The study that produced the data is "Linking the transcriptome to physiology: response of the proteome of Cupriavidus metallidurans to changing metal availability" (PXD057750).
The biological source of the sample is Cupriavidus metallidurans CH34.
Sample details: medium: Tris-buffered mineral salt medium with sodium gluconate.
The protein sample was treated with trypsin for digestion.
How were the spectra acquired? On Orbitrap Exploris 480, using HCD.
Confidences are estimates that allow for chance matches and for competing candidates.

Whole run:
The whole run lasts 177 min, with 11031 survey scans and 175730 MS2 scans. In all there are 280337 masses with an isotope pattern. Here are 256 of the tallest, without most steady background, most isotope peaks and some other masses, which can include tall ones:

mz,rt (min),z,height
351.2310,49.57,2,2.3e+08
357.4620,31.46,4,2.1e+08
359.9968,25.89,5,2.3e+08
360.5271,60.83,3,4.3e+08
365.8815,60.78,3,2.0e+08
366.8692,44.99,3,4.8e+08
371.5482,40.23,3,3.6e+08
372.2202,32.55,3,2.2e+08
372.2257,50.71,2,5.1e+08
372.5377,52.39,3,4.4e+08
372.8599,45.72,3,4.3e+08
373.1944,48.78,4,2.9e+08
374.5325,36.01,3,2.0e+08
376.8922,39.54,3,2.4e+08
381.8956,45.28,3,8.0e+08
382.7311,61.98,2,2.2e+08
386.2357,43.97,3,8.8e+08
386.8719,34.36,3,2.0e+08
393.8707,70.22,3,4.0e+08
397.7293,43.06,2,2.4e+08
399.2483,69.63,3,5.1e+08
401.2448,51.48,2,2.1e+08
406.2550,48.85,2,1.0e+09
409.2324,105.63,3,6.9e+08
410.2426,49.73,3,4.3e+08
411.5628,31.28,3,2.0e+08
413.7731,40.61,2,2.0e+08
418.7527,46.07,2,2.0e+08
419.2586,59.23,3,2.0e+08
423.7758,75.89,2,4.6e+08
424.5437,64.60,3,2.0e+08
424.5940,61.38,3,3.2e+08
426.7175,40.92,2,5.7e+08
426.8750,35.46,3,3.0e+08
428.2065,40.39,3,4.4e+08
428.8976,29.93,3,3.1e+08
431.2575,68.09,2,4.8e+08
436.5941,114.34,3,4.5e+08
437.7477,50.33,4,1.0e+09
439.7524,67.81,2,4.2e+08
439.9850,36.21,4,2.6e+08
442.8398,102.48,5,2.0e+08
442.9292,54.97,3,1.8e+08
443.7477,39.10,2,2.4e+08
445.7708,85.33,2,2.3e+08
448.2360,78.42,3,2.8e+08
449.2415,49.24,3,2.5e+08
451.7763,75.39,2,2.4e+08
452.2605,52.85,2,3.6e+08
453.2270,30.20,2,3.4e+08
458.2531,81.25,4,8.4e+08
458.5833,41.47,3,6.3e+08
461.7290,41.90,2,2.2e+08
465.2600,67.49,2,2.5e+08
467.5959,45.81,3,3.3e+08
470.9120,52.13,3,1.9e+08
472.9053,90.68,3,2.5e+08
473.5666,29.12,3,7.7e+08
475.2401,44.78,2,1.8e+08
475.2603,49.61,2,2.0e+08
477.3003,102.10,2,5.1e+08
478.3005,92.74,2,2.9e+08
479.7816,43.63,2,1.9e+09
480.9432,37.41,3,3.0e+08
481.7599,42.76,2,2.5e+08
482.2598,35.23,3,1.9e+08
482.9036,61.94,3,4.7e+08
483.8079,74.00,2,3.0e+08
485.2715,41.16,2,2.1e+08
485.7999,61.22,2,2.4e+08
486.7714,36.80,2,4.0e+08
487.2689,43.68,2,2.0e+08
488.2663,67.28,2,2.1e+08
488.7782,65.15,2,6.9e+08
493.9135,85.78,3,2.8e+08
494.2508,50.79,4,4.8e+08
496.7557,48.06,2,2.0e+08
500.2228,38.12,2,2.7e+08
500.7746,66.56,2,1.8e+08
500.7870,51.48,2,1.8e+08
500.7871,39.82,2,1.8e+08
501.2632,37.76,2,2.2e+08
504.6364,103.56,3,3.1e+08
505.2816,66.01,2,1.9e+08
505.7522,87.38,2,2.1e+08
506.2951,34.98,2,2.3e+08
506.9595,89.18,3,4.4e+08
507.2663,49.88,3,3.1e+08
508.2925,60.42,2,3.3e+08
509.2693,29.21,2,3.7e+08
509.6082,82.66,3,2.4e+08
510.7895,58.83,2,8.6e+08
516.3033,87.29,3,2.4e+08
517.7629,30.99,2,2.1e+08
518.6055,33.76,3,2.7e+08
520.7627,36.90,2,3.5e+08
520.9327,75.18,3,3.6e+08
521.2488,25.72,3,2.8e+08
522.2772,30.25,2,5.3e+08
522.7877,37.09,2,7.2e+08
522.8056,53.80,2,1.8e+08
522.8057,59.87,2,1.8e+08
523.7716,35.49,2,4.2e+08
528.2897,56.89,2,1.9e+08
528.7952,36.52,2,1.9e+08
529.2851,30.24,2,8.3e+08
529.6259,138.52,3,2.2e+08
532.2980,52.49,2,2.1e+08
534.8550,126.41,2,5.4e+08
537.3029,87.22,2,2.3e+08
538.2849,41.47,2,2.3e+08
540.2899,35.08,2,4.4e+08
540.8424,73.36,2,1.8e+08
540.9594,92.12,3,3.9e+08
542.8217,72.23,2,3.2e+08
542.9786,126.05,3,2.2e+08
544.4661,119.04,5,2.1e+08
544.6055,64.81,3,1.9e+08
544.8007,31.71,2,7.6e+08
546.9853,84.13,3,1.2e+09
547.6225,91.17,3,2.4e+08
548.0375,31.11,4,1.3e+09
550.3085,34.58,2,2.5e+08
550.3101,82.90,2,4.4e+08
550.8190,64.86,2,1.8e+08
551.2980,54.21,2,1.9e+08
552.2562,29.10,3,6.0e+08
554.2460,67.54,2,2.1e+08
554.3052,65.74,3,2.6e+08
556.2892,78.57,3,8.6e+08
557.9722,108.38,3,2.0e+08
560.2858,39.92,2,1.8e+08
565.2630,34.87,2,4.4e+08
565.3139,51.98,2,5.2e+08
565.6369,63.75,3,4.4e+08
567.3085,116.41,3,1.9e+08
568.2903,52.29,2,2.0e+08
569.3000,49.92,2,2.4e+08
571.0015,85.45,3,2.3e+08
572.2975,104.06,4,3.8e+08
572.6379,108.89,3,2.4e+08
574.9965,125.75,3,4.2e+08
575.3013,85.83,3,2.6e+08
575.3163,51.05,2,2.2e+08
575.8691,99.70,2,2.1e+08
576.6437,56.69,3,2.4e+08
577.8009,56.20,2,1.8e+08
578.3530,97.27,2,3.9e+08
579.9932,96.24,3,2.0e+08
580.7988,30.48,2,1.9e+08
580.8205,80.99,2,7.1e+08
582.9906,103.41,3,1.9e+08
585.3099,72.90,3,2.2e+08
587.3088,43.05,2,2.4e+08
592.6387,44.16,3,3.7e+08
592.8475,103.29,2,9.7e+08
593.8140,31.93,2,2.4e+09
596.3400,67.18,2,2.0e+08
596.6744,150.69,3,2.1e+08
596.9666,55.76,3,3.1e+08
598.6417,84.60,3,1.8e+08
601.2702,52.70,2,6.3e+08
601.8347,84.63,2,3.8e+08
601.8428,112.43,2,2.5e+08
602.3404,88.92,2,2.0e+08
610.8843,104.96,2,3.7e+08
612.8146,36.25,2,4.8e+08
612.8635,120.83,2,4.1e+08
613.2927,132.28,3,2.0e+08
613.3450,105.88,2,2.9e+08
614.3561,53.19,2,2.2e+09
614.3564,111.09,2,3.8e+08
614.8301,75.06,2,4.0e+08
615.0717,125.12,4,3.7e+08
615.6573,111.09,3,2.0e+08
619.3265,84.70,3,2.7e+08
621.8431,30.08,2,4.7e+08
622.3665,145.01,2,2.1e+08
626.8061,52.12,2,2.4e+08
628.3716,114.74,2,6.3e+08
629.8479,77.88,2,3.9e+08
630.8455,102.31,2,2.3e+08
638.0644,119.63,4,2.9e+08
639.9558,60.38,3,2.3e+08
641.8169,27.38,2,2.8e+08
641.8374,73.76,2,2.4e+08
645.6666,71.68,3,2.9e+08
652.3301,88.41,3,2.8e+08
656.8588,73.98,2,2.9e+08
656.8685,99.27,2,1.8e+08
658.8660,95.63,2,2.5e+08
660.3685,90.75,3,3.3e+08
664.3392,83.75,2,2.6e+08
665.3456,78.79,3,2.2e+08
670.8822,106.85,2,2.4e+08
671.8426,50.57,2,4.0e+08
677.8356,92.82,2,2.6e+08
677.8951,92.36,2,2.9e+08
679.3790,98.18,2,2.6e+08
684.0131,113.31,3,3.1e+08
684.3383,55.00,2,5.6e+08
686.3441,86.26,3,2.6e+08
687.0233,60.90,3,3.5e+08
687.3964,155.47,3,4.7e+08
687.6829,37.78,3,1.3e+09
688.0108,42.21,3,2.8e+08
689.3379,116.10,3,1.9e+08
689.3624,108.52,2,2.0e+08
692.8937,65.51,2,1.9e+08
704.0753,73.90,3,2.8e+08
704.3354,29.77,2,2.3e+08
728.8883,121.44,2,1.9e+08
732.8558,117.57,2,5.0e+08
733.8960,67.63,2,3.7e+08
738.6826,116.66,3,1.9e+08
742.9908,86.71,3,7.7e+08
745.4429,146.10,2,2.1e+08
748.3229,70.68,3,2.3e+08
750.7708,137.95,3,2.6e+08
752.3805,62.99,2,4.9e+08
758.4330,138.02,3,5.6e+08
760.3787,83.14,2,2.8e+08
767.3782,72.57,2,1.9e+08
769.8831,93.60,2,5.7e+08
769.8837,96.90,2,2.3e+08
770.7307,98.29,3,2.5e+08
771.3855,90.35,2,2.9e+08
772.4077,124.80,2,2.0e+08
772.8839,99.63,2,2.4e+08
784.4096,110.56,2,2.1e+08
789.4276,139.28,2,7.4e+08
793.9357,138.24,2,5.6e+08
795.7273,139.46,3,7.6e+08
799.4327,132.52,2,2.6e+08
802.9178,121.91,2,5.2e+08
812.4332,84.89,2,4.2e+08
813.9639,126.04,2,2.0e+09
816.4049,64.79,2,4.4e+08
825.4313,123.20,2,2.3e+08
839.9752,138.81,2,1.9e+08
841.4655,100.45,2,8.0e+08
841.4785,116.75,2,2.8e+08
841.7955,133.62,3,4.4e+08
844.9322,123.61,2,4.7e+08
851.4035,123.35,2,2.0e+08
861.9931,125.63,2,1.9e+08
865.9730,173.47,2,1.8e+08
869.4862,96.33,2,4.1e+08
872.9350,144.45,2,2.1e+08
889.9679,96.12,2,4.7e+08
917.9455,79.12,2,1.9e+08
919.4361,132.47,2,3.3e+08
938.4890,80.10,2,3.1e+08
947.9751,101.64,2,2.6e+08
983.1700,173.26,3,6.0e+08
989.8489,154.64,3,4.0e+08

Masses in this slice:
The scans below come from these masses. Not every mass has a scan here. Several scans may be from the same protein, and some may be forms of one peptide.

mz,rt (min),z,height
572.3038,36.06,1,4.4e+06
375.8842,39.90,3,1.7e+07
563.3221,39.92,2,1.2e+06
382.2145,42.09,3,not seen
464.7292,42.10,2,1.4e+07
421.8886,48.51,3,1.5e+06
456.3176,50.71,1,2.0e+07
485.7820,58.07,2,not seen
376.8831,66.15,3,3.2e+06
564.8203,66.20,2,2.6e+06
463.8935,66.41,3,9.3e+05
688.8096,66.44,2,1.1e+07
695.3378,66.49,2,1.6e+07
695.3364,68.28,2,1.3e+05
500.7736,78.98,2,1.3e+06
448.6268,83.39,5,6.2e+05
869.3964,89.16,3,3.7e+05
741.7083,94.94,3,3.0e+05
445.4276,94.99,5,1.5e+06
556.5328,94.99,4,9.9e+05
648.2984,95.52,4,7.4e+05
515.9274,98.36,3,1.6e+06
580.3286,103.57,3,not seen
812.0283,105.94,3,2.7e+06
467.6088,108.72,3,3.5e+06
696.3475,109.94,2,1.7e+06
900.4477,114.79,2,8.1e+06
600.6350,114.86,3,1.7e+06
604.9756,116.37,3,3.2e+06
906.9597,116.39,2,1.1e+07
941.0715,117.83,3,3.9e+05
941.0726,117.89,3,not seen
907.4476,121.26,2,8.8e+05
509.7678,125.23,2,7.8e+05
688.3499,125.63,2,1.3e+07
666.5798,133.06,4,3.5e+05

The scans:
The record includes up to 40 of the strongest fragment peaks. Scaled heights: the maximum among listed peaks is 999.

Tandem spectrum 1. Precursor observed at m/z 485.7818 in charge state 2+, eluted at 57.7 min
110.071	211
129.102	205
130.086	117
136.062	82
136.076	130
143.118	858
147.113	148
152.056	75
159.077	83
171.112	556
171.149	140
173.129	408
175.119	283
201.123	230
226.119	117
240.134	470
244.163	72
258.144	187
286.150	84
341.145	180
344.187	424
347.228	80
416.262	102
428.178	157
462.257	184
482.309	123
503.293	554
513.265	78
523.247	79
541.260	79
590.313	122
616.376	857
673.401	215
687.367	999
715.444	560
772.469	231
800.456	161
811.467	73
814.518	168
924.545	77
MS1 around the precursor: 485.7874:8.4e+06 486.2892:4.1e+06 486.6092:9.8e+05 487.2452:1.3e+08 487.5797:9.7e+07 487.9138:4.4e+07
Possible peptides:
1. GILPQDSLK: confident
Source protein: Ribonucleoside-diphosphate reductase (nrdA, Q1LIR6)
Fragment annotation:
- y1, 147.113
- y3, 347.228
- y4, 462.257
- y5, 590.313
- y6, 687.367
- y6^2, 344.187
- y7, 800.456
- b2, 171.112
- y1-18, 129.102
- y1-17, 130.086
- a2, 143.118
- int(PQD), 341.145
- int(PQDS), 428.178
- int(PQDSL), 541.260

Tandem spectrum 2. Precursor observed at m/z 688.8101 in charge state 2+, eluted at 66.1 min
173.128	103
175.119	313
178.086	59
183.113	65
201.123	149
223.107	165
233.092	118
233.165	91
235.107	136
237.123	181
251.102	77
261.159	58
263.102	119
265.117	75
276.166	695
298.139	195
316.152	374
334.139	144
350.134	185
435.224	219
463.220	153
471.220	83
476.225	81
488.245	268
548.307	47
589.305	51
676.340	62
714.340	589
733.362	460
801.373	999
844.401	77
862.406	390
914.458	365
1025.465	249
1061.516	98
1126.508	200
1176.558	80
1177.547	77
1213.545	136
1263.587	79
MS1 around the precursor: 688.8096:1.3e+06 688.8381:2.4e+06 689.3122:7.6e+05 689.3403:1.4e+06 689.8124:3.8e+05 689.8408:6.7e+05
Possible peptides:
1. YSTYEGSLWDR: confident
Source protein: Ribonucleoside-diphosphate reductase (nrdA, Q1LIR6)
Fragment annotation:
- y1, 175.119
- y3, 476.225
- y4, 589.305
- y5, 676.340
- y6, 733.362
- y7, 862.406
- y8, 1025.465
- y9, 1126.508
- y10, 1213.545
- b2, 251.102
- y7-18, 844.401
- b2-18, 233.092
- b3-18, 334.139
- a2, 223.107
- int(YEG), 350.134
Probable second peptide in the scan: LSDFISPEPDTR, charge 2, m/z 688.84; its peaks: b2 201.123, y2 276.166, b3 316.152, b4 463.220, y4 488.245, y6 714.340, y7 801.373, y8 914.458, y10 1176.558, y11 1263.587

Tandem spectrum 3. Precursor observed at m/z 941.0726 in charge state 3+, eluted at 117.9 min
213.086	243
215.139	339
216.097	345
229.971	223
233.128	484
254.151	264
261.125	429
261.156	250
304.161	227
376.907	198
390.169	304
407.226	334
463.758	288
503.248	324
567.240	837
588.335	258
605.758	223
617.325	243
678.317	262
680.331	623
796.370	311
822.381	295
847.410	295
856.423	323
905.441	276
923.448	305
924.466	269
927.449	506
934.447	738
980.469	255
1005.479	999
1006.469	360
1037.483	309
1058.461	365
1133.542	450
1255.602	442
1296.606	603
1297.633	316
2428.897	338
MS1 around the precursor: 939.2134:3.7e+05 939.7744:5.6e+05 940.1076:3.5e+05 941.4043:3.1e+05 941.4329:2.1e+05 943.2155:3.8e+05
Possible peptides:
1. FADTSM[Oxidation]EAVC[Carbamidomethyl]YYAYQASTELAEER: probable
Source protein: Ribonucleoside-diphosphate reductase (nrdA, Q1LIR6)
Fragment annotation:
- y2, 304.161
- y5, 617.325
- y7, 847.410
- y8, 934.447
- y9, 1005.479
- y9^2, 503.248
- y10, 1133.542
- y11, 1296.606

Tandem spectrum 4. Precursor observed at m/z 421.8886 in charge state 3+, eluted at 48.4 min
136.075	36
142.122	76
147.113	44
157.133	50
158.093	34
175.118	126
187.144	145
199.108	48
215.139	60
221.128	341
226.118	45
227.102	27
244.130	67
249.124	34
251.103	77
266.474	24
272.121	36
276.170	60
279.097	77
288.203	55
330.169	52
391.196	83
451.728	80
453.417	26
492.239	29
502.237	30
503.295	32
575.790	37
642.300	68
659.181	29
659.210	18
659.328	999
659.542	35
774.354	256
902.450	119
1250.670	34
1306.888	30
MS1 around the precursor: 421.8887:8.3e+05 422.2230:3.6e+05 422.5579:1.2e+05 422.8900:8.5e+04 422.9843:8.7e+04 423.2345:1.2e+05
Possible peptides:
1. ITFKDPC[Carbamidomethyl]NIR: confident
Source protein: Ribonucleoside-diphosphate reductase (nrdA, Q1LIR6)
Fragment annotation:
- y1, 175.118
- y2, 288.203
- y5, 659.328
- y5^2, 330.169
- y6, 774.354
- y7, 902.450
- y7^2, 451.728
- y9^2, 575.790
- b2, 215.139
- y1-17, 158.093
- y5-17, 642.300
- a2, 187.144
- int(TF-28), 221.128
- int(KD), 244.130
- int(TF), 249.124
- int(FK), 276.170
- int(FKD), 391.196

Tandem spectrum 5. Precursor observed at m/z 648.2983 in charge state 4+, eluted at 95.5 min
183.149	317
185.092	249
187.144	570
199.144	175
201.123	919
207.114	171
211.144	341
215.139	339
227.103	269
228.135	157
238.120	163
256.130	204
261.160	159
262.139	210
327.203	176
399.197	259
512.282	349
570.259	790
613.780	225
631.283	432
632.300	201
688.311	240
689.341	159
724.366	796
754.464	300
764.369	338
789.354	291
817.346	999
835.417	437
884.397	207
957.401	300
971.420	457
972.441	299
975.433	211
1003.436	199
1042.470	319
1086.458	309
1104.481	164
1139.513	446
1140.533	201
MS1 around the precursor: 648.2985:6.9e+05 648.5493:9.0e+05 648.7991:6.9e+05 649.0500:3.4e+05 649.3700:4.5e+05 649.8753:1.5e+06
Possible peptides:
1. RVMEN[Deamidated]GEWTLFSPASC[Carbamidomethyl]PDLHDK: probable
Source protein: Ribonucleoside-diphosphate reductase (nrdA, Q1LIR6)
Fragment annotation:
- y2, 262.139
- y3, 399.197
- y4, 512.282
- y6, 724.366
- y7, 884.397
- y8, 971.420
- y9, 1042.470
- y10, 1139.513
- y10^2, 570.259
- y11^2, 613.780
- b5, 631.283
- b6, 688.311
- b7, 817.346
- b8, 1003.436
- b9, 1104.481
- b9-18, 1086.458
- a7, 789.354
- a8, 975.433
- int(SP), 185.092
- int(TL-28), 187.144
- int(TL), 215.139
- int(SPA-18), 238.120
- int(SPA), 256.130
- int(LF), 261.160

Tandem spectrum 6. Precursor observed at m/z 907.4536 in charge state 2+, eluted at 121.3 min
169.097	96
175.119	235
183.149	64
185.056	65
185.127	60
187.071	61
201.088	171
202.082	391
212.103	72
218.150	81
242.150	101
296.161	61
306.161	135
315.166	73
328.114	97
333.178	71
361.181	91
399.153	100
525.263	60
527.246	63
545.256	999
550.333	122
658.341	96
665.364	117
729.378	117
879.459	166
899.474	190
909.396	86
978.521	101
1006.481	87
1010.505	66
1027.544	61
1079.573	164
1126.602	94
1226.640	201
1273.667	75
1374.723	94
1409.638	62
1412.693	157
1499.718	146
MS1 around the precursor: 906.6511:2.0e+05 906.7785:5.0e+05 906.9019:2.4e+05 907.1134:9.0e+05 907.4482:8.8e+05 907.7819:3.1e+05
Possible peptides:
1. SNLSGEFTVVN[Deamidated]DYLVR: confident
Source protein: Ribonucleoside-diphosphate reductase (nrdA, Q1LIR6)
Fragment annotation:
- y1, 175.119
- y4, 550.333
- y5, 665.364
- y7, 879.459
- y8, 978.521
- y9, 1079.573
- y10, 1226.640
- y12, 1412.693
- b2, 202.082
- b3, 315.166
- b2-17, 185.056

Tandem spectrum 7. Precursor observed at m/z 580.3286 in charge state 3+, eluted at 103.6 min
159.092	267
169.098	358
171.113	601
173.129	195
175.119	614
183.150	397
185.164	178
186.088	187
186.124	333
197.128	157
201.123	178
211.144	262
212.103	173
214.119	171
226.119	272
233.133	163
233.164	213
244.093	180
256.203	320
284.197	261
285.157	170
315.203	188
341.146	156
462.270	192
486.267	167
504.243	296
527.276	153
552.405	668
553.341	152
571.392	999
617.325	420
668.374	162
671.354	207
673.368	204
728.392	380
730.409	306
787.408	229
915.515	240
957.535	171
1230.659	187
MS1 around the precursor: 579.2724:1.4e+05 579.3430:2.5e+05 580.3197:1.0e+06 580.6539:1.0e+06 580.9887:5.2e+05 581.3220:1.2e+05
Against scan 1, this peptide measures about 768.41 Da heavier. Recurring here: that scan's b2. Shifted by that mass, divided by the ion's charge: that scan's y4 to 1230.659 (y10 here), y6^2 to 728.392 (y12^2 here).
Possible peptides:
1. GILPQDSLK[Carbamidomethyl]LLAEER: likely
Source protein: Ribonucleoside-diphosphate reductase (nrdA, Q1LIR6), if the peptide is right
Fragment annotation:
- y1, 175.119
- y4, 504.243
- y5, 617.325
- y6, 730.409
- y10, 1230.659
- y12^2, 728.392
- b2, 171.113
- b3, 284.197
- y11-17^2, 671.354
- a3, 256.203
- int(PQD), 341.146

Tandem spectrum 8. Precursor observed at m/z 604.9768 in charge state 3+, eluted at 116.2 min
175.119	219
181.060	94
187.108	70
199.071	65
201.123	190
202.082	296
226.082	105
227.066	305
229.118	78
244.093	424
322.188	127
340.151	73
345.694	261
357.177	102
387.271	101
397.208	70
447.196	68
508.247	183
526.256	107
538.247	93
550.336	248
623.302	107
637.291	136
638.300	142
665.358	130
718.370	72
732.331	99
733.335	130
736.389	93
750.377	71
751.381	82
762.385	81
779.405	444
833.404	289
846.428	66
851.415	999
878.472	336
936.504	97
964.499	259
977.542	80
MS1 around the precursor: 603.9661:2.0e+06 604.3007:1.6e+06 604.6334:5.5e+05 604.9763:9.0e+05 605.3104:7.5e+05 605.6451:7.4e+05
Against scan 6, the neutral mass is about 0.98 Da lighter. The peaks in common include scan 6's b2, y1, y4 and y5. Moved by the same mass: that scan's y7 to 878.472, y8 to 977.542.
Possible peptides:
1. SNLSGEFTVVNDYLVR: confident
Source protein: Ribonucleoside-diphosphate reductase (nrdA, Q1LIR6)
Fragment annotation:
- y1, 175.119
- y3, 387.271
- y4, 550.336
- y5, 665.358
- y6, 779.405
- y7, 878.472
- y8, 977.542
- b2, 202.082
- y6-17, 762.385

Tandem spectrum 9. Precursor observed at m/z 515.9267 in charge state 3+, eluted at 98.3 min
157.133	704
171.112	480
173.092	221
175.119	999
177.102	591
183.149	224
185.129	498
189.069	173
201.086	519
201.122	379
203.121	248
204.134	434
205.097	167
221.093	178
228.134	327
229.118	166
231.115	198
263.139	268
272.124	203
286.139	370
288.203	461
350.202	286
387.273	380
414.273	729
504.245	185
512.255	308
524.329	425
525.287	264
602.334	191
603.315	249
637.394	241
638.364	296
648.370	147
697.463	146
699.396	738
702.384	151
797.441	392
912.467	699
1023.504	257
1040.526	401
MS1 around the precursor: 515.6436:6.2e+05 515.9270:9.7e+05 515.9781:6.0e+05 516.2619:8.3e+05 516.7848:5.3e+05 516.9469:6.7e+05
Possible peptides:
1. GIMGFQDC[Carbamidomethyl]LHVLR: confident
Source protein: Ribonucleoside-diphosphate reductase (nrdA, Q1LIR6)
Fragment annotation:
- y1, 175.119
- y2, 288.203
- y3, 387.273
- y4, 524.329
- y6, 797.441
- y7, 912.467
- y8, 1040.526
- b2, 171.112
- y8-17, 1023.504
- y8-17^2, 512.255

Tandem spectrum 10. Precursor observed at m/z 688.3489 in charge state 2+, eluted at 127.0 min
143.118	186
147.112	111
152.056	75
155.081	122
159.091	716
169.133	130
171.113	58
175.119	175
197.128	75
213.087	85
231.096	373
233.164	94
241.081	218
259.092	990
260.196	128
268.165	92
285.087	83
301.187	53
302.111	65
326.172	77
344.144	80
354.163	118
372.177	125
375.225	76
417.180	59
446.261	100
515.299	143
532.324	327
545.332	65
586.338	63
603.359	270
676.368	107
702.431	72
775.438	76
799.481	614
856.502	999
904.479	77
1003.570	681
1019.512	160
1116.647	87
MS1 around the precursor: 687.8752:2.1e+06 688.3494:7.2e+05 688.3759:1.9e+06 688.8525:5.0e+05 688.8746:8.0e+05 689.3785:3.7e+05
Possible peptides:
1. GLWDEVMVADLK: confident
Source protein: Ribonucleoside-diphosphate reductase (nrdA, Q1LIR6)
Fragment annotation:
- y1, 147.112
- y2, 260.196
- y3, 375.225
- y4, 446.261
- y5, 545.332
- y6, 676.368
- y7, 775.438
- y8, 904.479
- y9, 1019.512
- b2, 171.113
- a2, 143.118
- int(DEV), 344.144
- int(MVAD), 417.180
- imm(W), 159.091

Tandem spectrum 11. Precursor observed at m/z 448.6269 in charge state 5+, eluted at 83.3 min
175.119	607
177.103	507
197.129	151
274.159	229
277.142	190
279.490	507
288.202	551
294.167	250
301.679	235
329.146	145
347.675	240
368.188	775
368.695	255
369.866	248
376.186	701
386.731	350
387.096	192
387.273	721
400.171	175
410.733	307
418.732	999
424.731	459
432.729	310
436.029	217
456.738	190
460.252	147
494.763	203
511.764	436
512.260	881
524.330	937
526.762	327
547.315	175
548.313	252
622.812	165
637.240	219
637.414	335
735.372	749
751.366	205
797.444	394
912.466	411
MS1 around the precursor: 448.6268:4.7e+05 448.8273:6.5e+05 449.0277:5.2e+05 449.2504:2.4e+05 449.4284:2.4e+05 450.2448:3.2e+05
Compared with scan 9, this peptide measures about 693.34 Da heavier. Recurring here: scan 9's y1, y2, y3, y4, y6 and y7.
Possible peptides:
1. HRPVGM[Oxidation]GIMGFQDC[Carbamidomethyl]LHVLR: possible
2. HRPVGMGIM[Oxidation]GFQDC[Carbamidomethyl]LHVLR: possible
Source protein: Ribonucleoside-diphosphate reductase (nrdA, Q1LIR6)
Fragment annotation, taking the likeliest candidate:
- y1, 175.119
- y2, 288.202
- y3, 387.273
- y4, 524.330
- y5, 637.414
- y6, 797.444
- y7, 912.466
- y7^2, 456.738
- y10^2, 622.812
- b2, 294.167
- b5, 547.315
- b5^2, 274.159
- b6^2, 347.675
- b7, 751.366
- b7^2, 376.186
- b8^2, 432.729
- b10^2, 526.762
- y8-18^2, 511.764
- y8-17^2, 512.260
- b2-17, 277.142
- int(PV), 197.129

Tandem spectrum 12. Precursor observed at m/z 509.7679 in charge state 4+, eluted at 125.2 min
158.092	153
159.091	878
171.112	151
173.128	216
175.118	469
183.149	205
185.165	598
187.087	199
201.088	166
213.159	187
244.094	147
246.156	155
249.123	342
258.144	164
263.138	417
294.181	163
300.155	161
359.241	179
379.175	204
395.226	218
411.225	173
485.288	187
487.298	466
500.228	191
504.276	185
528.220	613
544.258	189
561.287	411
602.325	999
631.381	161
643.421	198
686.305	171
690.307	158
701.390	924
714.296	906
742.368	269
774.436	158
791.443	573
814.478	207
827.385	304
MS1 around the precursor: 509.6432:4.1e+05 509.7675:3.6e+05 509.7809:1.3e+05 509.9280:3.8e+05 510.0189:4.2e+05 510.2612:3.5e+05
Possible peptides:
1. KMLGMLFETGHPWITFK: probable
Source protein: Ribonucleoside-diphosphate reductase (nrdA, Q1LIR6)
Fragment annotation:
- y2, 294.181
- y3, 395.226
- y6, 791.443
- b5, 561.287
- b7^2, 411.225
- b5-17, 544.258
- imm(W), 159.091

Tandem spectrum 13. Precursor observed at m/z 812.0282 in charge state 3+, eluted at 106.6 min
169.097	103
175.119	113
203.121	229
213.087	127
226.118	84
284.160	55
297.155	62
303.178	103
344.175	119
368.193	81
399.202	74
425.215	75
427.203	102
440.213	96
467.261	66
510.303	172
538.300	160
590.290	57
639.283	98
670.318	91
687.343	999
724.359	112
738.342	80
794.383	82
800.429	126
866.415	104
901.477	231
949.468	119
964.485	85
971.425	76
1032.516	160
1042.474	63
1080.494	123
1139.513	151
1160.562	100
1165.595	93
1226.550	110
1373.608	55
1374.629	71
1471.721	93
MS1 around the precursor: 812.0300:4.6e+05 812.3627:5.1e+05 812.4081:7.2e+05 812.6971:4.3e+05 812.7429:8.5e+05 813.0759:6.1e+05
Compared with scan 5, the neutral mass is about 156.10 Da lighter. Recurring here: that scan's y3, y6, y8, y9 and y10.
Possible peptides:
1. VMEN[Deamidated]GEWTLFSPASC[Carbamidomethyl]PDLHDK: probable
Source protein: Ribonucleoside-diphosphate reductase (nrdA, Q1LIR6)
Fragment annotation:
- y3, 399.202
- y6, 724.359
- y8, 971.425
- y9, 1042.474
- y10, 1139.513
- y11, 1226.550
- y12, 1373.608
- y14^2, 794.383
- b12-18, 1374.629
- a2, 203.121

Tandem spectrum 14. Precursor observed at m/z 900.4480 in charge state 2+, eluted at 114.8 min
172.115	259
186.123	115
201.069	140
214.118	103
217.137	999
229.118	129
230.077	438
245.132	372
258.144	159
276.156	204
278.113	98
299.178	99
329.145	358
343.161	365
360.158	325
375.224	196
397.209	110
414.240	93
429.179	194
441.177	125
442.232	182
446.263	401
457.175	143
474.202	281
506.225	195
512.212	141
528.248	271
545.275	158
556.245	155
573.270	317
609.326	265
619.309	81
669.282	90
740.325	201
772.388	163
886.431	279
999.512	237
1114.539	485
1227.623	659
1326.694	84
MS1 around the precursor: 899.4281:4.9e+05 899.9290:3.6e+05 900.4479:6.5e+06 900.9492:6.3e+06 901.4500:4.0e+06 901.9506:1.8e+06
Possible peptides:
1. MLDNVIDINYYAVEK: confident
Source protein: Ribonucleoside-diphosphate reductase (nrdA, Q1LIR6)
Fragment annotation:
- y2, 276.156
- y3, 375.224
- y4, 446.263
- y5, 609.326
- y6, 772.388
- y7, 886.431
- y8, 999.512
- y9, 1114.539
- y10, 1227.623
- y11, 1326.694
- b2, 245.132
- b3, 360.158
- b4, 474.202
- b5, 573.270
- y2-18, 258.144
- b4-17, 457.175
- b5-17, 556.245
- a2, 217.137
- a5, 545.275
- int(NV-28), 186.123
- int(NV), 214.118
- int(LD), 229.118
- int(DN), 230.077
- int(NY), 278.113
- int(DNV), 329.145
- int(LDN), 343.161
- int(NYY), 441.177
- int(LDNV), 442.232
- int(DINY), 506.225
- int(NYYA), 512.212

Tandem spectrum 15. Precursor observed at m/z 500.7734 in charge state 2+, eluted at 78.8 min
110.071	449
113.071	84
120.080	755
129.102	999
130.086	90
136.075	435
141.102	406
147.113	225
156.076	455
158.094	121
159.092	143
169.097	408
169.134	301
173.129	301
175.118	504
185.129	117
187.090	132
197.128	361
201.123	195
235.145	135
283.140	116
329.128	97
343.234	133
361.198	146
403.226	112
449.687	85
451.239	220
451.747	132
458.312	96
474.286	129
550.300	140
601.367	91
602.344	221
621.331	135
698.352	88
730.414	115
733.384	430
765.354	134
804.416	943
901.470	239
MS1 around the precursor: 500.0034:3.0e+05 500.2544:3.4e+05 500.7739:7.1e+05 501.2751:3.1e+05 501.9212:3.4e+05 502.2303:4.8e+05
Possible peptides:
1. VPAMQLWR: confident
Source protein: Ribonucleoside-diphosphate reductase (nrdA, Q1LIR6)
Fragment annotation:
- y1, 175.118
- y2, 361.198
- y3, 474.286
- y4, 602.344
- y5, 733.384
- y6, 804.416
- y7, 901.470
- y7^2, 451.239
- b2, 197.128
- y1-17, 158.094
- a2, 169.134
- imm(W), 159.092

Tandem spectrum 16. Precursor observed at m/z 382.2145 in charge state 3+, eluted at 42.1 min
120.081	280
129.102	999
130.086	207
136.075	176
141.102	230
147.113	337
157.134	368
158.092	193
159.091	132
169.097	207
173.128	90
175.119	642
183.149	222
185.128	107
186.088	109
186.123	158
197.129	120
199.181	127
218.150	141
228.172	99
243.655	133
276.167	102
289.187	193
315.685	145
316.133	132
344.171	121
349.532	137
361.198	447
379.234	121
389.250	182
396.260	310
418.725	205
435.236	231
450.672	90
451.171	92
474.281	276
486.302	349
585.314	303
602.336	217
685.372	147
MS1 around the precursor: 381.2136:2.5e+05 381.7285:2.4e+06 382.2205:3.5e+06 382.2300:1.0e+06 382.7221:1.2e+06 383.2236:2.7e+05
Against scan 15, this peptide measures about 144.09 Da heavier. Shared peaks include scan 15's y1, y2, y3 and y4.
Possible peptides:
1. KVPAM[Oxidation]QLWR: confident
Source protein: Ribonucleoside-diphosphate reductase (nrdA, Q1LIR6)
Fragment annotation:
- y1, 175.119
- y2, 361.198
- y3, 474.281
- y4, 602.336
- b2, 228.172
- b4, 396.260
- y1-17, 158.092
- y2-17, 344.171
- y4-17, 585.314
- y5-64, 685.372
- b4-17, 379.234
- int(PAM[Oxidation]), 316.133
- imm(W), 159.091

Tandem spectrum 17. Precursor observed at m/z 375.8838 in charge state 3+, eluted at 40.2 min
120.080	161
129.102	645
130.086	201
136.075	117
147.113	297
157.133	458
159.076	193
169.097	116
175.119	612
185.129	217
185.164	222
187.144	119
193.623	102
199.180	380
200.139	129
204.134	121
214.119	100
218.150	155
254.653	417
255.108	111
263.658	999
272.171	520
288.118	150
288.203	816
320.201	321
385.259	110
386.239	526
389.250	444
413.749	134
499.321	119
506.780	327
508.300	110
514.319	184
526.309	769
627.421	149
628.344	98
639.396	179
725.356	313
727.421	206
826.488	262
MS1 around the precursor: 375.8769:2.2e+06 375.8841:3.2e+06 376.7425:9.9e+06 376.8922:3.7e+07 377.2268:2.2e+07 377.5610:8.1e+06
Possible peptides:
1. IDRIPQDLR: confident
Source protein: Ribonucleoside-diphosphate reductase (nrdA, Q1LIR6)
Fragment annotation:
- y1, 175.119
- y2, 288.203
- y5, 628.344
- y8^2, 506.780

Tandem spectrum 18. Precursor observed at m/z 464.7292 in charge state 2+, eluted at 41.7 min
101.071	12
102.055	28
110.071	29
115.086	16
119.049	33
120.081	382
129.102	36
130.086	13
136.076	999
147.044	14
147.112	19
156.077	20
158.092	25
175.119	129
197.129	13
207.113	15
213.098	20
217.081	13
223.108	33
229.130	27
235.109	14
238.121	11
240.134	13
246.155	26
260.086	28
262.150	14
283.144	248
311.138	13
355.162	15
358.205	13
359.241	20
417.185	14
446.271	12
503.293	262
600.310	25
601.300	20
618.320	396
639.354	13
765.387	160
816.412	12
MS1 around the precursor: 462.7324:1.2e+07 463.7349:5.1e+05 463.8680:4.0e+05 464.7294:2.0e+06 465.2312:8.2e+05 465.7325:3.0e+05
Possible peptides:
1. YFDGSLAR: confident
Source protein: Ribonucleoside-diphosphate reductase (nrdA, Q1LIR6)
Fragment annotation:
- y1, 175.119
- y2, 246.155
- y3, 359.241
- y4, 446.271
- y5, 503.293
- y6, 618.320
- y7, 765.387
- b2, 311.138
- y1-17, 158.092
- y2-17, 229.130
- y6-18, 600.310
- a2, 283.144
- int(DGS), 260.086
- imm(F), 120.081
- imm(Y), 136.076

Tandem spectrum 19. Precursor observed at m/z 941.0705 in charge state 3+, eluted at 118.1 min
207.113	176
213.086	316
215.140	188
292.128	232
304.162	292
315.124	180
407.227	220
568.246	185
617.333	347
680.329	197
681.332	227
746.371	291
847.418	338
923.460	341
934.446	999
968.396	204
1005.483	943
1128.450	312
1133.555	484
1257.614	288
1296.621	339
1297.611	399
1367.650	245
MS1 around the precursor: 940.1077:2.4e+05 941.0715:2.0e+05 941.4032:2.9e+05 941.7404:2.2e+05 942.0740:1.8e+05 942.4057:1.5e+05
Same precursor as scan 3 and at about the same time. Shared peaks include that scan's y2, y5, y7, y8, y9, y10 and y11.
Possible peptides:
1. FADTSM[Oxidation]EAVC[Carbamidomethyl]YYAYQASTELAEER: probable
Source protein: Ribonucleoside-diphosphate reductase (nrdA, Q1LIR6)
Fragment annotation:
- y2, 304.162
- y5, 617.333
- y6, 746.371
- y7, 847.418
- y8, 934.446
- y9, 1005.483
- y10, 1133.555
- y11, 1296.621
- y12, 1367.650
- b9, 968.396
- b10, 1128.450
- int(YQ), 292.128

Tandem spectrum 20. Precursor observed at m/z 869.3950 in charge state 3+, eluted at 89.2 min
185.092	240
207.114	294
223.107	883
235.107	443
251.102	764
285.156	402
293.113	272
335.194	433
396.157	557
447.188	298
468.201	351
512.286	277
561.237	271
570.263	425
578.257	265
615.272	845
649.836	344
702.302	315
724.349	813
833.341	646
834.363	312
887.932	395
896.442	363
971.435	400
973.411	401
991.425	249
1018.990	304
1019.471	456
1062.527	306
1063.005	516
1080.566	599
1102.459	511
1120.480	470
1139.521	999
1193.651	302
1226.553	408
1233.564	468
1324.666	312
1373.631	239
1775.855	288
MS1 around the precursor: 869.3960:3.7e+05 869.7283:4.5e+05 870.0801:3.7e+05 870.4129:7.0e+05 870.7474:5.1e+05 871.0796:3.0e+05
Relative to scan 5, the neutral mass is about 16.00 Da heavier. The peaks in common include that scan's y4, y8, y10 and y10^2. Shifted by that mass: scan 5's b7 to 833.341, b9 to 1120.480.
Possible peptides:
1. RVM[Oxidation]EN[Deamidated]GEWTLFSPASC[Carbamidomethyl]PDLHDK: likely
Source protein: Ribonucleoside-diphosphate reductase (nrdA, Q1LIR6), if the peptide is right
Fragment annotation:
- y4, 512.286
- y8, 971.435
- y10, 1139.521
- y10^2, 570.263
- y11, 1226.553
- y12, 1373.631
- b7, 833.341
- b9, 1120.480
- b10, 1233.564
- b9-18, 1102.459
- int(PDLHD), 578.257

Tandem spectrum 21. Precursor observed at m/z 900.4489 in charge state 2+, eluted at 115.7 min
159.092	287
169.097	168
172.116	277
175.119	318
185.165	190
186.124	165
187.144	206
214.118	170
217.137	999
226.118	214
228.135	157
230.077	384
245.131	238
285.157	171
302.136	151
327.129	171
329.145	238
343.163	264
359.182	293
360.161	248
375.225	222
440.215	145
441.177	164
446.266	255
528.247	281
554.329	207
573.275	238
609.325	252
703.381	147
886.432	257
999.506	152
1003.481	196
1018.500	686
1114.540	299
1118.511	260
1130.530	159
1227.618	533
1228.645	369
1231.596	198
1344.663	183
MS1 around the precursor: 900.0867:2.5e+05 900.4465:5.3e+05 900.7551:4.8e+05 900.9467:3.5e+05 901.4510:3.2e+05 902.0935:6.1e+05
The same precursor as scan 14. Recurring here: that scan's b5, y3, y4, y5, y7, y8, y9 and y10.
Possible peptides:
1. MLDNVIDINYYAVEK: confident
Source protein: Ribonucleoside-diphosphate reductase (nrdA, Q1LIR6)
Fragment annotation:
- y3, 375.225
- y4, 446.266
- y5, 609.325
- y7, 886.432
- y8, 999.506
- y9, 1114.540
- y10, 1227.618
- b2, 245.131
- b3, 360.161
- b5, 573.275
- a2, 217.137
- int(DNV), 329.145
- int(LDN), 343.163
- int(NYY), 441.177

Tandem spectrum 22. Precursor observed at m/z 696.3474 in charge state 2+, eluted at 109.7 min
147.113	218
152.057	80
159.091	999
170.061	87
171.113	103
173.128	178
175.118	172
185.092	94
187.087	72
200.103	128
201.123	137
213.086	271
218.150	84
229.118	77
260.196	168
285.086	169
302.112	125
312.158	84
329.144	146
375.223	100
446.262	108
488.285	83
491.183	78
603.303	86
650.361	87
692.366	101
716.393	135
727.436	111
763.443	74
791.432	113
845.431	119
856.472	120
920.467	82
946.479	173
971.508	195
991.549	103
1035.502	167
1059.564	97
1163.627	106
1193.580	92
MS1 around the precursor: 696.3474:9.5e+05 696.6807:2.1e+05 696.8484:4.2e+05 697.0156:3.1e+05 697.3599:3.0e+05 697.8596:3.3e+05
Against scan 10, this peptide measures about 16.00 Da heavier. Recurring here: that scan's b2, y1, y2, y3 and y4. Shifted by that mass: scan 10's y6 to 692.366, y7 to 791.432, y8 to 920.467, y9 to 1035.502.
Possible peptides:
1. GLWDEVM[Oxidation]VADLK: confident
Source protein: Ribonucleoside-diphosphate reductase (nrdA, Q1LIR6)
Fragment annotation:
- y1, 147.113
- y2, 260.196
- y3, 375.223
- y4, 446.262
- y6, 692.366
- y7, 791.432
- y8, 920.467
- y9, 1035.502
- b2, 171.113
- y7-64, 727.436
- y8-64, 856.472
- y9-64, 971.508
- int(DEVM[Oxidation]), 491.183
- imm(W), 159.091

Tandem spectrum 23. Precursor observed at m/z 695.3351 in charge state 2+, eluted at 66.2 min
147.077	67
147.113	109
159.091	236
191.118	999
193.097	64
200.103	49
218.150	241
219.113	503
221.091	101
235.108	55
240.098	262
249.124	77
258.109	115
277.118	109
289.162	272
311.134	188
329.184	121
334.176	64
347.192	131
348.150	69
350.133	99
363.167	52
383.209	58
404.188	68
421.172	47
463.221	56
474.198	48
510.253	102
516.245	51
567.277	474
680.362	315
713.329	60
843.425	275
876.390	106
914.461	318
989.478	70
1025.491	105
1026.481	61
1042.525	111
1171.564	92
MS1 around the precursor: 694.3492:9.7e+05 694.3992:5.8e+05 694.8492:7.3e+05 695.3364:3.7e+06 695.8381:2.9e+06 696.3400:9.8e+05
Possible peptides:
1. AFEQAYLGYEAK: confident
Source protein: Ribonucleoside-diphosphate reductase (nrdA, Q1LIR6)
Fragment annotation:
- y1, 147.113
- y2, 218.150
- y3, 347.192
- y4, 510.253
- y5, 567.277
- y6, 680.362
- y7, 843.425
- y8, 914.461
- y9, 1042.525
- y10, 1171.564
- b2, 219.113
- y3-18, 329.184
- a2, 191.118
- int(GY-28), 193.097
- int(QA), 200.103
- int(GY), 221.091
- int(AY), 235.108
- int(EQ-18), 240.098
- int(FE-28), 249.124
- int(EQ), 258.109
- int(FE), 277.118
- int(YLG), 334.176
- int(GYE), 350.133
- int(QAY), 363.167
- int(GYEA), 421.172
- int(LGYE), 463.221

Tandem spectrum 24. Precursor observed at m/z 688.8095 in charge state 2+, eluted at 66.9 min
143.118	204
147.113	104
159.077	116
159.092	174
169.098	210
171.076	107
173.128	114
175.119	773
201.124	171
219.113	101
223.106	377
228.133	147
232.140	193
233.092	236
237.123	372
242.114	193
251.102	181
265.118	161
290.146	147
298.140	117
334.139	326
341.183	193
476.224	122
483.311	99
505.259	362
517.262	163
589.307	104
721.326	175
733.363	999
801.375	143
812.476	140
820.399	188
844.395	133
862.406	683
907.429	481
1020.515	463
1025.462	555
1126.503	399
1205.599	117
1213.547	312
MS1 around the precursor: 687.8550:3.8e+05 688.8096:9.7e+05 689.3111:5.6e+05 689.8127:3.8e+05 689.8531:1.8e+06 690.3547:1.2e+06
The same precursor as scan 2. Recurring here: that scan's b2, y1, y3, y4, y6, y7, y8 and y10.
Possible peptides:
1. YSTYEGSLWDR: confident
Source protein: Ribonucleoside-diphosphate reductase (nrdA, Q1LIR6)
Fragment annotation:
- y1, 175.119
- y2, 290.146
- y3, 476.224
- y4, 589.307
- y6, 733.363
- y7, 862.406
- y8, 1025.462
- y10, 1213.547
- b2, 251.102
- y7-18, 844.395
- b2-18, 233.092
- b3-18, 334.139
- a2, 223.106
- int(SL-28), 173.128
- int(SL), 201.124
- int(TY-28), 237.123
- int(TY), 265.118
- imm(W), 159.092

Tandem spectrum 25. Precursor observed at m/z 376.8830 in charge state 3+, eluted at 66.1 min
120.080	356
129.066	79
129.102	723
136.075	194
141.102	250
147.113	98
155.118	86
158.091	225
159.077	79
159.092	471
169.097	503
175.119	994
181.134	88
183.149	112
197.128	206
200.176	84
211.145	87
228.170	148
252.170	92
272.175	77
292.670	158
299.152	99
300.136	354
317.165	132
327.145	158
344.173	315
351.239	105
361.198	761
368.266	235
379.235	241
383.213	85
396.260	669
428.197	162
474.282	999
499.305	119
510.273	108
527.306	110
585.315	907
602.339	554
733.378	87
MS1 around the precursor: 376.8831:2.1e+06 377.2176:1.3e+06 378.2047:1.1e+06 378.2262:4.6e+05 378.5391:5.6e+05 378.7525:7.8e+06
Compared with scan 16, this peptide measures about 15.99 Da lighter. The peaks in common include that scan's b2, b4, y1, y2, y3 and y4.
Possible peptides:
1. KVPAMQLWR: confident
Source protein: Ribonucleoside-diphosphate reductase (nrdA, Q1LIR6)
Fragment annotation:
- y1, 175.119
- y2, 361.198
- y3, 474.282
- y4, 602.339
- y5, 733.378
- b2, 228.170
- b4, 396.260
- b5, 527.306
- y1-17, 158.091
- y2-17, 344.173
- y4-17, 585.315
- b2-17, 211.145
- b4-17, 379.235
- b5-17, 510.273
- a2, 200.176
- a4, 368.266
- a5, 499.305
- int(PA-28), 141.102
- int(PA), 169.097
- int(VP), 197.128
- int(PAM), 300.136
- int(PAMQ), 428.197
- imm(W), 159.092

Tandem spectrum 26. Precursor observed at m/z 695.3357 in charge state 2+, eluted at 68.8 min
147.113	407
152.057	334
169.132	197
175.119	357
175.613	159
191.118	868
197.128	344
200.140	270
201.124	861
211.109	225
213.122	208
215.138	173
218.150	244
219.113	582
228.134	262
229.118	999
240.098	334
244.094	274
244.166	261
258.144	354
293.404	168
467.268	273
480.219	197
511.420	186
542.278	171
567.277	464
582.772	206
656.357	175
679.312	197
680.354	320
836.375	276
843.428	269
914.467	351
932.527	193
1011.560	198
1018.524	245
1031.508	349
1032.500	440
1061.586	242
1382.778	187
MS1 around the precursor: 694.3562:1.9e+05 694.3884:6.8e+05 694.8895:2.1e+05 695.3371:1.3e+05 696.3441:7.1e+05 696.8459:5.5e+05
Same precursor as scan 23, but 3 min later. Shared peaks include scan 23's b2, y1, y2, y5, y6, y7 and y8.
Possible peptides:
1. AFEQAYLGYEAK: confident
Source protein: Ribonucleoside-diphosphate reductase (nrdA, Q1LIR6)
Fragment annotation:
- y1, 147.113
- y2, 218.150
- y5, 567.277
- y6, 680.354
- y7, 843.428
- y8, 914.467
- b2, 219.113
- y2-18, 200.140
- y2-17, 201.124
- a2, 191.118

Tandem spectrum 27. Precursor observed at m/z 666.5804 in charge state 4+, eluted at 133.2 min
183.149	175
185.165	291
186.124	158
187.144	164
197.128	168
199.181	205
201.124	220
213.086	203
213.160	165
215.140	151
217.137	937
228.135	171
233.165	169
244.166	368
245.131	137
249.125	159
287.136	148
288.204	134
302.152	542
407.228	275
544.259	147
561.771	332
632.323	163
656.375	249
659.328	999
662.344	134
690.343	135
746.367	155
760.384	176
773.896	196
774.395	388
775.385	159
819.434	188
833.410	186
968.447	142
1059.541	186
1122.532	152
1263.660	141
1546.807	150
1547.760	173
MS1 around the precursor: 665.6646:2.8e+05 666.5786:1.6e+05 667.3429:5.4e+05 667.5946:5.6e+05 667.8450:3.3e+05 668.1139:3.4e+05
Possible peptides:
1. MLGMLFETGHPWITFKDPC[Carbamidomethyl]NIR: probable
Source protein: Ribonucleoside-diphosphate reductase (nrdA, Q1LIR6)
Fragment annotation:
- y2, 288.204
- y5, 659.328
- y10, 1263.660
- y10^2, 632.323
- y12, 1546.807
- y12^2, 773.896
- b2, 245.131
- b3, 302.152
- y13-18^2, 833.410
- b19-18^2, 1122.532
- a2, 217.137

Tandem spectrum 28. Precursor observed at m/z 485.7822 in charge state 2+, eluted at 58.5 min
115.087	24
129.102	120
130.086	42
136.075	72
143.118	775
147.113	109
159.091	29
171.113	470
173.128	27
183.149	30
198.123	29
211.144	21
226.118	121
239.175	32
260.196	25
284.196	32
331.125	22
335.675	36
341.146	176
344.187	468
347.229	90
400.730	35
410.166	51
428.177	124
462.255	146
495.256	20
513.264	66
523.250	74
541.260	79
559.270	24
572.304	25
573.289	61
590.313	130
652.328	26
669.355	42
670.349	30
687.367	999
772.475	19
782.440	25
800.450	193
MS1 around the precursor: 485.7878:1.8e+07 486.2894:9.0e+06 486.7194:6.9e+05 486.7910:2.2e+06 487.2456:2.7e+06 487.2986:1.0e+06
Same precursor as scan 1. Shared peaks include scan 1's b2, y1, y3, y4, y5, y6, y6^2 and y7.
Possible peptides:
1. GILPQDSLK: confident
Source protein: Ribonucleoside-diphosphate reductase (nrdA, Q1LIR6)
Fragment annotation:
- y1, 147.113
- y2, 260.196
- y3, 347.229
- y4, 462.255
- y5, 590.313
- y6, 687.367
- y6^2, 344.187
- y7, 800.450
- y7^2, 400.730
- b2, 171.113
- b3, 284.196
- y1-18, 129.102
- y1-17, 130.086
- y5-18, 572.304
- y5-17, 573.289
- y6-18, 669.355
- y6-17^2, 335.675
- y7-18, 782.440
- a2, 143.118
- int(LP-28), 183.149
- int(PQ-28), 198.123
- int(LP), 211.144
- int(PQ), 226.118
- int(QDS), 331.125
- int(PQD), 341.146
- int(PQDS), 428.177
- int(PQDSL), 541.260

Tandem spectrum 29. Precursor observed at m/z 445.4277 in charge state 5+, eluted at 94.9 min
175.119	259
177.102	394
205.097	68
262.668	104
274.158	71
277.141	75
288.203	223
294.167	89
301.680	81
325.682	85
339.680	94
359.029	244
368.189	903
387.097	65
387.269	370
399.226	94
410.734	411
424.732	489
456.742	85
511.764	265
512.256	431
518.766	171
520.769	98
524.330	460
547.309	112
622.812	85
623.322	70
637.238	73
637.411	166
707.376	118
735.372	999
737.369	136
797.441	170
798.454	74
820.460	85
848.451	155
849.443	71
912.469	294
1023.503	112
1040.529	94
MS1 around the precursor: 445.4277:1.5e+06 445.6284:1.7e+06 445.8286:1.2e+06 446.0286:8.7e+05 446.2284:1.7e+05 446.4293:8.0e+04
Relative to scan 9, the neutral mass is about 677.34 Da heavier. Recurring here: that scan's y1, y2, y3, y4, y6, y7 and y8. Moved by the same mass: scan 9's b2 to 848.451 (b8 here).
Possible peptides:
1. HRPVGMGIMGFQDC[Carbamidomethyl]LHVLR: confident
Source protein: Ribonucleoside-diphosphate reductase (nrdA, Q1LIR6)
Fragment annotation:
- y1, 175.119
- y2, 288.203
- y3, 387.269
- y4, 524.330
- y4^2, 262.668
- y5, 637.411
- y6, 797.441
- y6^2, 399.226
- y7, 912.469
- y7^2, 456.742
- y8, 1040.529
- y8^2, 520.769
- y10^2, 622.812
- b2, 294.167
- b5, 547.309
- b5^2, 274.158
- b6^2, 339.680
- b7, 735.372
- b7^2, 368.189
- b8, 848.451
- b8^2, 424.732
- b10^2, 518.766
- y8-17, 1023.503
- y8-18^2, 511.764
- y8-17^2, 512.256
- b2-17, 277.141
- a7, 707.376
- a8, 820.460
- int(GF-28), 177.102
- int(GF), 205.097

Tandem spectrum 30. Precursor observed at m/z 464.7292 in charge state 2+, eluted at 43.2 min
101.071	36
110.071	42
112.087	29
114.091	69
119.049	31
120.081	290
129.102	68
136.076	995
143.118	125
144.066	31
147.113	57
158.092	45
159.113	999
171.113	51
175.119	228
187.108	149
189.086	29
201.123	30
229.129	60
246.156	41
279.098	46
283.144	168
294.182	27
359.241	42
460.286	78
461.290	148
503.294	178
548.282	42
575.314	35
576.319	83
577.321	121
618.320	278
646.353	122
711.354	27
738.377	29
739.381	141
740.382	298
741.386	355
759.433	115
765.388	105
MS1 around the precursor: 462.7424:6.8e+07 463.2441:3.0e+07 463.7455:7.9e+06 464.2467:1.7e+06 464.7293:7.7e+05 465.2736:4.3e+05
Same precursor as scan 18. Recurring here: scan 18's y1, y2, y3, y5, y6 and y7.
Possible peptides:
1. YFDGSLAR: confident
Source protein: Ribonucleoside-diphosphate reductase (nrdA, Q1LIR6)
Fragment annotation:
- y1, 175.119
- y2, 246.156
- y3, 359.241
- y5, 503.294
- y6, 618.320
- y7, 765.388
- y1-17, 158.092
- y2-17, 229.129
- a2, 283.144
- int(SL), 201.123
- imm(R-17), 112.087
- imm(F), 120.081
- imm(Y), 136.076

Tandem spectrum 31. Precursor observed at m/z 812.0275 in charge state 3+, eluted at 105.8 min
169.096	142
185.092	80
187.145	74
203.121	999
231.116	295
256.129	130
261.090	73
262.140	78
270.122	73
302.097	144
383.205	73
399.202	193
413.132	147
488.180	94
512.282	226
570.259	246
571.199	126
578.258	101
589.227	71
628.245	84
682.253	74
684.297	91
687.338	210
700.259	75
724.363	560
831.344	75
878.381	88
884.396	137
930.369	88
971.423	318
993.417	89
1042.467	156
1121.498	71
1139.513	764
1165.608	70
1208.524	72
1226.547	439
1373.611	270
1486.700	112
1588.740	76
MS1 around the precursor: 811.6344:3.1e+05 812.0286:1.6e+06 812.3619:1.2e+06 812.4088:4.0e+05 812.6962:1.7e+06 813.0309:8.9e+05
The same precursor as scan 13. Recurring here: scan 13's y3, y6, y8, y9, y10, y11 and y12.
Possible peptides:
1. VMEN[Deamidated]GEWTLFSPASC[Carbamidomethyl]PDLHDK: probable
Source protein: Ribonucleoside-diphosphate reductase (nrdA, Q1LIR6)
Fragment annotation:
- y2, 262.140
- y3, 399.202
- y4, 512.282
- y6, 724.363
- y7, 884.396
- y8, 971.423
- y9, 1042.467
- y10, 1139.513
- y10^2, 570.259
- y11, 1226.547
- y12, 1373.611
- y13, 1486.700
- b2, 231.116
- b10, 1208.524
- y10-18, 1121.498
- b8-18, 930.369
- a2, 203.121
- int(PA), 169.096
- int(SP), 185.092
- int(SPA), 256.129
- int(ME), 261.090
- int(EN[Deamidated]G), 302.097
- int(N[Deamidated]GEW), 488.180
- int(PDLHD), 578.258

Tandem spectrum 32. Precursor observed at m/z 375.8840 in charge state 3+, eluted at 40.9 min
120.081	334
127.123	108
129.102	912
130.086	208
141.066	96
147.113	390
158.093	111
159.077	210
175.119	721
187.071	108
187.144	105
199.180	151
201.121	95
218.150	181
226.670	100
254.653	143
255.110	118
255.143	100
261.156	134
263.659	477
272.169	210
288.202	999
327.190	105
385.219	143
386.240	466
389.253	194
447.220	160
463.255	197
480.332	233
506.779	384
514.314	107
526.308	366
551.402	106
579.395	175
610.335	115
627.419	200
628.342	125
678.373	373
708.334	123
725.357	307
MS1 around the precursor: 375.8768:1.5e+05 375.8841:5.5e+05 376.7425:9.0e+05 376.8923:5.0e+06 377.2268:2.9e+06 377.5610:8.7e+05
The same precursor as scan 17. Recurring here: scan 17's y1, y2, y5 and y8^2.
Possible peptides:
1. IDRIPQDLR: confident
Source protein: Ribonucleoside-diphosphate reductase (nrdA, Q1LIR6)
Fragment annotation:
- y1, 175.119
- y2, 288.202
- y5, 628.342
- y8^2, 506.779
- b3, 385.219
- y1-17, 158.093
- y5-18, 610.335
- a2, 201.121

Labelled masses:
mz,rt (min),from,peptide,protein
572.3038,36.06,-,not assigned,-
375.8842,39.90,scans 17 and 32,IDRIPQDLR,nrdA
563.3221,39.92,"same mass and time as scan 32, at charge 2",IDRIPQDLR,nrdA
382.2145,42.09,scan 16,KVPAM[Oxidation]QLWR,nrdA
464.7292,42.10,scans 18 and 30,YFDGSLAR,nrdA
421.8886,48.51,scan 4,ITFKDPC[Carbamidomethyl]NIR,nrdA
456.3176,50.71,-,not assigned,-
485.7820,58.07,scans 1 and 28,GILPQDSLK,nrdA
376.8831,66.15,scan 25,KVPAMQLWR,nrdA
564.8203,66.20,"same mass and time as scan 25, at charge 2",KVPAMQLWR,nrdA
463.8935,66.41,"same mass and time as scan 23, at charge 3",AFEQAYLGYEAK,nrdA
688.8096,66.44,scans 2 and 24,YSTYEGSLWDR,nrdA
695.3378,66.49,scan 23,AFEQAYLGYEAK,nrdA
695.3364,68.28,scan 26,AFEQAYLGYEAK,nrdA
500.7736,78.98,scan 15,VPAMQLWR,nrdA
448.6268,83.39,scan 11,HRPVGM[Oxidation]GIMGFQDC[Carbamidomethyl]LHVLR (site uncertain),nrdA
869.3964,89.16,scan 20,RVM[Oxidation]EN[Deamidated]GEWTLFSPASC[Carbamidomethyl]PDLHDK (uncertain),"nrdA, if the peptide is right"
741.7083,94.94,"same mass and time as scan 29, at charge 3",HRPVGMGIMGFQDC[Carbamidomethyl]LHVLR,nrdA
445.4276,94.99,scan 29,HRPVGMGIMGFQDC[Carbamidomethyl]LHVLR,nrdA
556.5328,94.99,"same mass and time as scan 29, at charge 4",HRPVGMGIMGFQDC[Carbamidomethyl]LHVLR,nrdA
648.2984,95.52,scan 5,RVMEN[Deamidated]GEWTLFSPASC[Carbamidomethyl]PDLHDK,nrdA
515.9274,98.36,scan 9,GIMGFQDC[Carbamidomethyl]LHVLR,nrdA
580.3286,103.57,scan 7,GILPQDSLK[Carbamidomethyl]LLAEER (uncertain),"nrdA, if the peptide is right"
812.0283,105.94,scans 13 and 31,VMEN[Deamidated]GEWTLFSPASC[Carbamidomethyl]PDLHDK,nrdA
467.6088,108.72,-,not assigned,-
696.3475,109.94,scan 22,GLWDEVM[Oxidation]VADLK,nrdA
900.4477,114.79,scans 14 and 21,MLDNVIDINYYAVEK,nrdA
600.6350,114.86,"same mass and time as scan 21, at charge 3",MLDNVIDINYYAVEK,nrdA
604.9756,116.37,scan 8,SNLSGEFTVVNDYLVR,nrdA
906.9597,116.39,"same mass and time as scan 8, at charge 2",SNLSGEFTVVNDYLVR,nrdA
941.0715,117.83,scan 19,FADTSM[Oxidation]EAVC[Carbamidomethyl]YYAYQASTELAEER,nrdA
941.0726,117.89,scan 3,FADTSM[Oxidation]EAVC[Carbamidomethyl]YYAYQASTELAEER,nrdA
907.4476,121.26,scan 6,SNLSGEFTVVN[Deamidated]DYLVR,nrdA
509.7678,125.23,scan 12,KMLGMLFETGHPWITFK,nrdA
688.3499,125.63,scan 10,GLWDEVMVADLK,nrdA
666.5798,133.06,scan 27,MLGMLFETGHPWITFKDPC[Carbamidomethyl]NIR,nrdA

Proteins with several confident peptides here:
- Scans 1, 2, 3, 4, 5, 6, 8, 9, 10, 11, 12, 13, 14, 15, 16, 17, 18, 19, 21, 22, 23, 24, 25, 26, 27, 28, 29, 30, 31 and 32: 18 peptides of Ribonucleoside-diphosphate reductase (nrdA, Q1LIR6). These scans cover residues 497-518, 522-533, 544-575, 641-655, 663-681, 692-715, 718-737, 804-819 and 825-853 of its 979 residues. Scans 7 and 20 may belong here too.